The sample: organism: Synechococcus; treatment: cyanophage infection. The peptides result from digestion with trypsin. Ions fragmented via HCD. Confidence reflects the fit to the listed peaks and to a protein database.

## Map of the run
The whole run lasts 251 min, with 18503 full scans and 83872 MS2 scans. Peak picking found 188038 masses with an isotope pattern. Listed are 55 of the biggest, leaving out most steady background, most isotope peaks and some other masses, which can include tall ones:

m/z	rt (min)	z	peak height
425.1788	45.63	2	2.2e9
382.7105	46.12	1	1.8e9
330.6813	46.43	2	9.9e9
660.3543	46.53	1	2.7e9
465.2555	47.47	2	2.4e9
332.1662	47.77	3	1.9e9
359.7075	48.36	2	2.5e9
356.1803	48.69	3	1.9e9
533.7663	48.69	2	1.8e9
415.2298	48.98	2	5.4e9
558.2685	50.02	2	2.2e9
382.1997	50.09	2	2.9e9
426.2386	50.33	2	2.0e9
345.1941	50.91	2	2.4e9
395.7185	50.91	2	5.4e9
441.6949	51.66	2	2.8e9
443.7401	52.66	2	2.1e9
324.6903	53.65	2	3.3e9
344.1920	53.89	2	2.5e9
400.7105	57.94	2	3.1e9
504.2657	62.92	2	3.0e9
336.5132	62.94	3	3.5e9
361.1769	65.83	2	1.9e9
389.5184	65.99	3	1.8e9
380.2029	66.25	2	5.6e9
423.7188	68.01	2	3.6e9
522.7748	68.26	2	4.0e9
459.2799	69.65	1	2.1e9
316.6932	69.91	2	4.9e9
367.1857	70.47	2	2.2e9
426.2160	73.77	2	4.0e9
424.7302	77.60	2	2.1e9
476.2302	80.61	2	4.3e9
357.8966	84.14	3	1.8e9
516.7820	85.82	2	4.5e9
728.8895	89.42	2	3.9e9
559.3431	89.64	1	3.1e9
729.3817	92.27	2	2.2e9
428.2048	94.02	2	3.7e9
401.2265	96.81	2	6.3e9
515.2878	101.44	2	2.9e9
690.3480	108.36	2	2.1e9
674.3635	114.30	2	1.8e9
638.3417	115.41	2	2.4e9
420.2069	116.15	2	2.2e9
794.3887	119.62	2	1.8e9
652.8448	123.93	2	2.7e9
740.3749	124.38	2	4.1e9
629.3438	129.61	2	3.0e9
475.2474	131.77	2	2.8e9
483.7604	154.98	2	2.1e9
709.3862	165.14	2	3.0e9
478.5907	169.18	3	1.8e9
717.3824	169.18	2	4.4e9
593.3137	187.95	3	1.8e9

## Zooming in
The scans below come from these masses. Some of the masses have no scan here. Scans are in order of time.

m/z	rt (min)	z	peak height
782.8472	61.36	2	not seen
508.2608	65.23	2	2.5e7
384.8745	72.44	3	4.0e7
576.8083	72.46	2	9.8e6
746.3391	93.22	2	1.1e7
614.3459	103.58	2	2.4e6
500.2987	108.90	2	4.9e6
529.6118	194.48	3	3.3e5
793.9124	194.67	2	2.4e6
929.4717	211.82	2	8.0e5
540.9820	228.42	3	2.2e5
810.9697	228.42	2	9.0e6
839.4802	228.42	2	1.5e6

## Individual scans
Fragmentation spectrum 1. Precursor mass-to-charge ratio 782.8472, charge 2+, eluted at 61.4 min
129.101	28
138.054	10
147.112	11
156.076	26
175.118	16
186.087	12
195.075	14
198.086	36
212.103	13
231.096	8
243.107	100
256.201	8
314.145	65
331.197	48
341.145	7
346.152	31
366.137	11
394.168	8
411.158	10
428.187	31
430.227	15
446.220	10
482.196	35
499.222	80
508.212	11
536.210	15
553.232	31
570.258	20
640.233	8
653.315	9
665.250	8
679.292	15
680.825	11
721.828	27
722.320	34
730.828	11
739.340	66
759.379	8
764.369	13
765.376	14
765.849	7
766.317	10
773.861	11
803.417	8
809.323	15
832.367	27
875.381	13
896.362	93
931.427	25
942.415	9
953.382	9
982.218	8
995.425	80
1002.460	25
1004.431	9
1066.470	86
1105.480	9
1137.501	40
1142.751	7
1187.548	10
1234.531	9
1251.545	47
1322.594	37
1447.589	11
Ion assignments:
ion	m/z
y1 +K	147.112
y3 +PS	331.197
y4 +D	446.220
y7 +SM[Oxidation]E	809.323
y8 +S	896.362
y9 +V	995.425
y10 +A	1066.470
y11 +A	1137.501
y12 +N	1251.545
y13 +A	1322.594
b2 +[Carbamidomethyl]-AN	243.107
b3 +A	314.145
b4 +N	428.187
b5 +A	499.222
b6 +A	570.258
y1-18	129.101
y8-64	832.367
y9-64	931.427
y12-64	1187.548
y12-17	1234.531
b4-17	411.158
b5-17	482.196
b6-17	553.232
b8-17	739.340
int. NA	186.087
Interpretation: [Carbamidomethyl]-ANANAAVSSM[Oxidation]EDPSK
Est. probability: 0.50
Other possibilities: -

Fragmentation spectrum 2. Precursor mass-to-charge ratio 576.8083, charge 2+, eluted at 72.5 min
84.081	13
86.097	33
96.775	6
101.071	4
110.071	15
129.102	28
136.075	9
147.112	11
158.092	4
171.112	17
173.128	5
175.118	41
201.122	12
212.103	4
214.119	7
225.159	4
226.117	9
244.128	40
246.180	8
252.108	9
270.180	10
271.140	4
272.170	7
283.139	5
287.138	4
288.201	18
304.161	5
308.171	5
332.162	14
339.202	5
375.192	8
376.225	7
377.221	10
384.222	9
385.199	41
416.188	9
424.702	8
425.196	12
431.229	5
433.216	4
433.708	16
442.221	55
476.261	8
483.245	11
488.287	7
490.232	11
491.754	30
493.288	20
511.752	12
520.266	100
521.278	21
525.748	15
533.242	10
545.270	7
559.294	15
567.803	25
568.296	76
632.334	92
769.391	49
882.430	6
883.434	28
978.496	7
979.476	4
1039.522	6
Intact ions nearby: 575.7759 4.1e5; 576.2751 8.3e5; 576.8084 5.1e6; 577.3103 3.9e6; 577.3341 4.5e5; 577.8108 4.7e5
Ion assignments:
ion	m/z
y1 +R	175.118
y2 +E	304.161
y3 +A	375.192
y6 +GSL	632.334
y7 +H	769.391
y7^2	385.199
y8 +N	883.434
y8^2	442.221
y9^2 +V	491.754
y10 +G	1039.522
y10^2	520.266
b2 +IG	171.112
b3 +V	270.180
b4 +N	384.222
b5 +H	521.278
b10	978.496
y1-17	158.092
y8-18^2	433.216
y8-17^2	433.708
y9-17^2	483.245
y10-17^2	511.752
a5	493.288
p-18^2	567.803
p-17^2	568.296
int. SL-28	173.128
int. SL	201.122
int. VN	214.119
int. NH	252.108
int. GVN	271.140
immonium L/I	86.097
immonium H	110.071
Interpretation: IGVNHGSLAER
Est. probability: 0.99
Other possibilities: -

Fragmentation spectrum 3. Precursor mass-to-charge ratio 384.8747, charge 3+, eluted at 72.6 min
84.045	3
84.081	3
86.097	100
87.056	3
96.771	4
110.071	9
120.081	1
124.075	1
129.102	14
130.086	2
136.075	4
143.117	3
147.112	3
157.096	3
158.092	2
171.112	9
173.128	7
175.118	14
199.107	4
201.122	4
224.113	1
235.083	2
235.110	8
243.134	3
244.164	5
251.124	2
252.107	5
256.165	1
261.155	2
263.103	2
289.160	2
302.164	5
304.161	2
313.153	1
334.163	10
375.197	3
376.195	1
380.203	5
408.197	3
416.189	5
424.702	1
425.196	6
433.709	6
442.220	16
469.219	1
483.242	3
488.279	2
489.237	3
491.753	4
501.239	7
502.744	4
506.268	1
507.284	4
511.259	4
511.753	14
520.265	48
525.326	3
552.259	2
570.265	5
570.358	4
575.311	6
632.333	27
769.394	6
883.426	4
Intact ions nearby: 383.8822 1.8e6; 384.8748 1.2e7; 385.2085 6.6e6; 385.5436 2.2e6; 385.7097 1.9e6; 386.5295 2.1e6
The same neutral mass as scan 2, at another charge and at about the same time. Shared peaks include that scan's y2, y3, y6, y7, y8, y8^2, y9^2 and y10^2.
Ion assignments:
ion	m/z
y1 +R	175.118
y2 +E	304.161
y3 +A	375.197
y4 +L	488.279
y5 +S	575.311
y6 +G	632.333
y7 +H	769.394
y8 +N	883.426
y8^2	442.220
y9^2 +V	491.753
y10^2 +G	520.265
b2 +IG	171.112
y1-17	158.092
y7-18^2	376.195
y8-17^2	433.709
y9-17^2	483.242
y10-18^2	511.259
y10-17^2	511.753
a2	143.117
int. GV-28	129.102
int. GV	157.096
int. SL-28	173.128
int. SL	201.122
int. NH-28	224.113
int. NH	252.107
int. GVNH	408.197
immonium E-18	84.045
immonium L/I	86.097
immonium N	87.056
immonium H	110.071
Interpretation: IGVNHGSLAER
Est. probability: 0.99
Other possibilities: -

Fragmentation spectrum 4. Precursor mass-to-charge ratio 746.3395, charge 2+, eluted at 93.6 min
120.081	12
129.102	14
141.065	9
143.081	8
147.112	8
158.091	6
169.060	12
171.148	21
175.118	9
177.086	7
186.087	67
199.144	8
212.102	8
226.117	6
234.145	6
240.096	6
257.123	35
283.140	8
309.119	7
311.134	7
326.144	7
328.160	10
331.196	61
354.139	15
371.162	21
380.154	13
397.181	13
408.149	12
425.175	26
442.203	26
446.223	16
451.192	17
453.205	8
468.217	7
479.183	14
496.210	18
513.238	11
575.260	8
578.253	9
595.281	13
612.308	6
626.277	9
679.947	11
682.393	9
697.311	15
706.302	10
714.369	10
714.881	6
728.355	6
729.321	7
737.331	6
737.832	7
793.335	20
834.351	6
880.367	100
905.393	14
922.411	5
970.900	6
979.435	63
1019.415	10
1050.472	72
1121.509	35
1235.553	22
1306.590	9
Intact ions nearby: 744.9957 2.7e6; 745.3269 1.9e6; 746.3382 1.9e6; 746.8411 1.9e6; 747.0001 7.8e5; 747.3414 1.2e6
Ion assignments:
ion	m/z
y1 +K	147.112
y2 +S	234.145
y3 +P	331.196
y4 +D	446.223
y5 +E	575.260
y6 +M	706.302
y7 +S	793.335
y8 +S	880.367
y9 +V	979.435
y10 +A	1050.472
y11 +A	1121.509
y12 +N	1235.553
y13 +A	1306.590
b2 +AN	186.087
b3 +A	257.123
b4 +N	371.162
b5 +A	442.203
b6 +A	513.238
b7 +V	612.308
y1-18	129.102
b2-17	169.060
b3-17	240.096
b4-17	354.139
b5-17	425.175
b6-17	496.210
b7-17	595.281
a2	158.091
p-18^2	737.331
int. AA	143.081
int. ANAA	328.160
p-18^2 13C	737.832
Interpretation: ANANAAVSSMEDPSK
Est. probability: 0.99
Other possibilities: -

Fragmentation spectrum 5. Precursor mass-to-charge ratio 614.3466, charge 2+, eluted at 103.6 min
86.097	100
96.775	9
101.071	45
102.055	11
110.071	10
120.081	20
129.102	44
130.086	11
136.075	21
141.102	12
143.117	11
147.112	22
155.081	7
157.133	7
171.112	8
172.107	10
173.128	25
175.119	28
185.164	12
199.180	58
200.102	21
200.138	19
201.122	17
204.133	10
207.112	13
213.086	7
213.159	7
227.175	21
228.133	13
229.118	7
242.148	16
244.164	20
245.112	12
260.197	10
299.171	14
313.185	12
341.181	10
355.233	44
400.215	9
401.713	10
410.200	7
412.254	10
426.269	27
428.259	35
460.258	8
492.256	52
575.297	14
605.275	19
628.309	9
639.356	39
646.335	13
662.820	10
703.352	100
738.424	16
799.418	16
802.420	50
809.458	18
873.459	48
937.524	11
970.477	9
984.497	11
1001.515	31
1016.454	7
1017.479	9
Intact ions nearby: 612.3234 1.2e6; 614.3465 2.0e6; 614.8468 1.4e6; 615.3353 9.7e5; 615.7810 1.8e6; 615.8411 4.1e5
Ion assignments:
ion	m/z
y1 +R	175.119
y4 +PGV	428.259
y5 +M[Oxidation]	575.297
y6 +A	646.335
y7 +G	703.352
y8 +V	802.420
y8^2	401.713
y9 +A	873.459
y10 +Q	1001.515
b2 +LI	227.175
b3 +Q	355.233
b4 +A	426.269
y7-64	639.356
y8-64	738.424
y9-64	809.458
y10-64	937.524
y10-17	984.497
a2	199.180
int. AV-28	143.117
int. PG	155.081
int. AV	171.112
int. QA-28	172.107
int. QA	200.102
int. AVG	228.133
int. IQ	242.148
int. QAV	299.171
int. IQA	313.185
int. IQAV	412.254
immonium L/I	86.097
immonium Q	101.071
Interpretation: LIQAVGAM[Oxidation]PGVR
Est. probability: 0.99
Other possibilities: -

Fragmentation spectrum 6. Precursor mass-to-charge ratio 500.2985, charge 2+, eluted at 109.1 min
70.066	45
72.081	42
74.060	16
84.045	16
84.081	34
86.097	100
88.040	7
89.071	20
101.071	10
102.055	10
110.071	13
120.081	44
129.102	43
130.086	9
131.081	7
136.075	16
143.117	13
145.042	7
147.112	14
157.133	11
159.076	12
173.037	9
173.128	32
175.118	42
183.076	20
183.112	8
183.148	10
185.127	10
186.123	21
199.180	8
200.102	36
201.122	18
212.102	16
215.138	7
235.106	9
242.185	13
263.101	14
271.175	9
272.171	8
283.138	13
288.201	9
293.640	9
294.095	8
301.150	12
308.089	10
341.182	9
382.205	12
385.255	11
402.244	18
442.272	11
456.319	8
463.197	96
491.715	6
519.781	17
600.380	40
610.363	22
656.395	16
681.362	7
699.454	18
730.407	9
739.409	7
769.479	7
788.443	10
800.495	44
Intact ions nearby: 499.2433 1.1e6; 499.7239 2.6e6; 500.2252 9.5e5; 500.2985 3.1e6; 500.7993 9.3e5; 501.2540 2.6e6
Ion assignments:
ion	m/z
y1 +R	175.118
y4 +GLG	402.244
y6 +VV	600.380
y7 +V	699.454
y8 +T	800.495
b2 +AQ	200.102
b3 +T	301.150
b2-17	183.076
b3-18	283.138
b4-18	382.205
immonium V	72.081
immonium T	74.060
immonium Q-17	84.045
immonium L/I	86.097
immonium Q	101.071
Interpretation: AQTVVVGLGR
Est. probability: 0.85
Other possibilities: -

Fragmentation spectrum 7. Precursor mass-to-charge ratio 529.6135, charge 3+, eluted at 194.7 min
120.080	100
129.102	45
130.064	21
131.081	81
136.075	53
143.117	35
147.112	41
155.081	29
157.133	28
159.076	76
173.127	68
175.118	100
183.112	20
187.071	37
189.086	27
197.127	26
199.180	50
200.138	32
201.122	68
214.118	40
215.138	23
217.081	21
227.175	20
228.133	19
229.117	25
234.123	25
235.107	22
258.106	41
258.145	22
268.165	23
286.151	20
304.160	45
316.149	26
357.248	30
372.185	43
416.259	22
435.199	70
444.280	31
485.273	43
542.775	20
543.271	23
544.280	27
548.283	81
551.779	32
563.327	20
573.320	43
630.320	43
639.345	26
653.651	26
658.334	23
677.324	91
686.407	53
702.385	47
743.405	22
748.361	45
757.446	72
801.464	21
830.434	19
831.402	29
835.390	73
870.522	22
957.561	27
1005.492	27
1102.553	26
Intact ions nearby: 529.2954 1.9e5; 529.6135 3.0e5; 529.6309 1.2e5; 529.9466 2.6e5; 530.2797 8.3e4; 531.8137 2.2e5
Ion assignments:
ion	m/z
y1 +R	175.118
y2 +E	304.160
y3 +M	435.199
y4 +I	548.283
y5 +E	677.324
y6 +A	748.361
y7 +S	835.390
y9 +GL	1005.492
y10 +P	1102.553
y10^2	551.779
b2 +SA	159.076
b3 +V	258.145
b4 +N	372.185
b5 +I	485.273
b7 +PG	639.345
y2-18	286.151
y10-18^2	542.775
a2	131.081
int. IPG	268.165
Interpretation: SAVNIPGLSAEIMER
Est. probability: 0.99
Other possibilities: -

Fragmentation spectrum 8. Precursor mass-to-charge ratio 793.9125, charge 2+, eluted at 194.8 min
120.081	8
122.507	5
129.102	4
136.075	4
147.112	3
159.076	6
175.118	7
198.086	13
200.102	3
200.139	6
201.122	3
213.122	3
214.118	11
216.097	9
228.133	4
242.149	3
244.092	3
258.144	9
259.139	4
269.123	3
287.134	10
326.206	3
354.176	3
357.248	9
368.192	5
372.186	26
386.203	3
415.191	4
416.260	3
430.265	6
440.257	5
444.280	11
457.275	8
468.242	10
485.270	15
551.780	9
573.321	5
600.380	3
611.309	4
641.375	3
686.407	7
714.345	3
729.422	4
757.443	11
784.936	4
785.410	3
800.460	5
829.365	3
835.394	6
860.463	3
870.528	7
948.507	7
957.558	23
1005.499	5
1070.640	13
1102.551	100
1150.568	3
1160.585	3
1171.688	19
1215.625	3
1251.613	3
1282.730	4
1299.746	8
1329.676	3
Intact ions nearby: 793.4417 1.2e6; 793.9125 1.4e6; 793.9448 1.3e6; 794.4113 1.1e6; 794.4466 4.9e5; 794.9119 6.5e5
The same neutral mass as scan 7, at another charge and at about the same time. The peaks in common include that scan's b3, b4, b5, y1, y7, y9, y10 and y10^2.
Ion assignments:
ion	m/z
y1 +R	175.118
y7	835.394
y9 +GL	1005.499
y10 +P	1102.551
y10^2	551.780
y11 +I	1215.625
y12 +N	1329.676
b2 +SA	159.076
b3 +V	258.144
b4 +N	372.186
b5 +I	485.270
y2-17	287.134
b4-18	354.176
b5-17	468.242
a5	457.275
int. NI-28	200.139
int. LS	201.122
int. VN	214.118
int. NI	228.133
Interpretation: SAVNIPGLSAEIMER
Est. probability: 0.99
Other possibilities: -
Probable second peptide in the scan: GSAAQTLSLALESPLK (2+, m/z 793.44): y1 147.112, b3 216.097, y3 357.248, b5 415.191, y4 444.280, y5 573.321, y6 686.407, y7 757.443, y8 870.528, y9 957.558, y10 1070.640, y11 1171.688, y12 1299.746

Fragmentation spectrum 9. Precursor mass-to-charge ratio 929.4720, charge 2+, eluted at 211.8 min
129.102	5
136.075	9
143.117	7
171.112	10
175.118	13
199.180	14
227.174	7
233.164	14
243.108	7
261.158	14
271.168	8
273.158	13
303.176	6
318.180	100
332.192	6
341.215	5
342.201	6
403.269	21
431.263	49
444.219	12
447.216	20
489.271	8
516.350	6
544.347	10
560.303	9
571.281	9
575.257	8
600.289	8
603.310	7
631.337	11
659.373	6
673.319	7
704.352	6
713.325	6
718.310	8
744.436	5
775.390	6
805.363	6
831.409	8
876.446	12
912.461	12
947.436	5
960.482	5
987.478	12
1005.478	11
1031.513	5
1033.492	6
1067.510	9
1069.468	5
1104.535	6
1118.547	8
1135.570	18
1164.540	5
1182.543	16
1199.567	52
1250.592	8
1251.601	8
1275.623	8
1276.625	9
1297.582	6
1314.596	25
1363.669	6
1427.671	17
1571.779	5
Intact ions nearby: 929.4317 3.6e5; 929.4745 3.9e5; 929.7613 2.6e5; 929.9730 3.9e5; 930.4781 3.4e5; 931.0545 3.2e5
Ion assignments:
ion	m/z
y5	571.281
y6 +M[Oxidation]	718.310
y11	1199.567
y11^2	600.289
y12 +D	1314.596
y13 +I	1427.671
b2 +GL	171.112
b3 +F	318.180
b4 +I	431.263
b5 +I	544.347
b6 +D	659.373
y8-18	912.461
y11-64	1135.570
y11-17	1182.543
y12-64	1250.592
a2	143.117
a4	403.269
a5	516.350
int. II-28	199.180
int. II	227.174
int. LF-28	233.164
int. LF	261.158
int. IID	342.201
int. FIID	489.271
y12-64 13C	1251.601
Interpretation: GLFIIDPDGVIM[Oxidation]HSTIN
Est. probability: 0.99
Other possibilities: -

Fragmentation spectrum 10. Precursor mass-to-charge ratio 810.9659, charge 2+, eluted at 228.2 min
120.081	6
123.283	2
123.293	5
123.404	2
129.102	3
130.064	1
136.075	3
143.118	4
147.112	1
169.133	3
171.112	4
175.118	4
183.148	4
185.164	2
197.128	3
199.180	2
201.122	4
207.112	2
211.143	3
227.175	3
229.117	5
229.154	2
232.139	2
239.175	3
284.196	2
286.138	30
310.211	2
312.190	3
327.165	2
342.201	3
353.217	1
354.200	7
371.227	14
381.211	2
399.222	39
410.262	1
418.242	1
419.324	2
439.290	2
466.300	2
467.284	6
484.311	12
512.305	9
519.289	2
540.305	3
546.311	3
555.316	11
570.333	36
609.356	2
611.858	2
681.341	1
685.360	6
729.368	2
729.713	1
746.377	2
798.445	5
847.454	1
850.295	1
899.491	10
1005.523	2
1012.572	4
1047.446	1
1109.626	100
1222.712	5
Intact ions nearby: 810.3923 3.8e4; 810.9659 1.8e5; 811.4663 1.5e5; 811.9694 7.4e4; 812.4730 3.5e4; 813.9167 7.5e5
Ion assignments:
ion	m/z
y1 +R	175.118
y2 +G	232.139
y5 +PLQ	570.333
y6 +D	685.360
y7 +I	798.445
y8 +T	899.491
y9 +L	1012.572
y10 +P	1109.626
y10^2	555.316
y11 +L	1222.712
y11^2	611.858
b2 +GI	171.112
b3 +D	286.138
b4 +L	399.222
b5 +L	512.305
b6 +P	609.356
y10-18^2	546.311
b4-18	381.211
a2	143.118
a4	371.227
a5	484.311
int. LP-28	183.148
int. LL-28	199.180
int. ID-28	201.122
int. LP	211.143
int. LL	227.175
int. ID	229.117
int. PLT	312.190
int. IDL	342.201
Interpretation: GIDLLPLTIDPLQGR
Est. probability: 0.99
Other possibilities: -

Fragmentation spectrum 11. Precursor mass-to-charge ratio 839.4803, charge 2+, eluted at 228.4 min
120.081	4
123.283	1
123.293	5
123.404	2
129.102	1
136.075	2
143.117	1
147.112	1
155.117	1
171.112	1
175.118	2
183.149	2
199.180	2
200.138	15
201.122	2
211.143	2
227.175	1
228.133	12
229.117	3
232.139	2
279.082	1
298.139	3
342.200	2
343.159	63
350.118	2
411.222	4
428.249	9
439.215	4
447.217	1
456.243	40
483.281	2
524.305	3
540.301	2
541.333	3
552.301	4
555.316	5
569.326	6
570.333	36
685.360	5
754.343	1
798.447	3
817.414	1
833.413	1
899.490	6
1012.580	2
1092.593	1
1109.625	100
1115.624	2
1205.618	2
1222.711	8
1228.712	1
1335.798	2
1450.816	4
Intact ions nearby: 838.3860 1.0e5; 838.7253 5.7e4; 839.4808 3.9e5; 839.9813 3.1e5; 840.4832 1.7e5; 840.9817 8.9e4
Relative to scan 10, this peptide measures about 57.03 Da heavier. Shared peaks include that scan's y5, y6, y7, y8, y9, y10, y10^2 and y11. Moved by the same mass: that scan's b2 to 228.133, b3 to 343.159, b4 to 456.243, b5 to 569.326.
Ion assignments:
ion	m/z
y1 +R	175.118
y2 +G	232.139
y5 +PLQ	570.333
y6 +D	685.360
y7 +I	798.447
y8 +T	899.490
y9 +L	1012.580
y10 +P	1109.625
y10^2	555.316
y11 +L	1222.711
y12 +L	1335.798
y13 +D	1450.816
b2 +[Carbamidomethyl]-GI	228.133
b3 +D	343.159
b4 +L	456.243
b5 +L	569.326
y10-17	1092.593
a2	200.138
a4	428.249
a5	541.333
int. LP-28	183.149
int. LL-28	199.180
int. ID-28	201.122
int. LP	211.143
int. LL	227.175
int. ID	229.117
int. IDL	342.200
int. PLTID	540.301
Interpretation: [Carbamidomethyl]-GIDLLPLTIDPLQGR
Est. probability: 0.65
Other possibilities: -

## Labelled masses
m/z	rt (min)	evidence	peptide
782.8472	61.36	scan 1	[Carbamidomethyl]-ANANAAVSSM[Oxidation]EDPSK (uncertain)
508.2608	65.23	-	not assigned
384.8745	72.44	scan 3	IGVNHGSLAER
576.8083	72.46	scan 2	IGVNHGSLAER
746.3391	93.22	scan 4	ANANAAVSSMEDPSK
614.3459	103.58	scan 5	LIQAVGAM[Oxidation]PGVR
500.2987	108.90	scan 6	AQTVVVGLGR
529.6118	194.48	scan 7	SAVNIPGLSAEIMER
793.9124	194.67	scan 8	SAVNIPGLSAEIMER
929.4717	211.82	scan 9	GLFIIDPDGVIM[Oxidation]HSTIN
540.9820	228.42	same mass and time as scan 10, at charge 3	GIDLLPLTIDPLQGR
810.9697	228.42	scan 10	GIDLLPLTIDPLQGR
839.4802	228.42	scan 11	[Carbamidomethyl]-GIDLLPLTIDPLQGR (uncertain)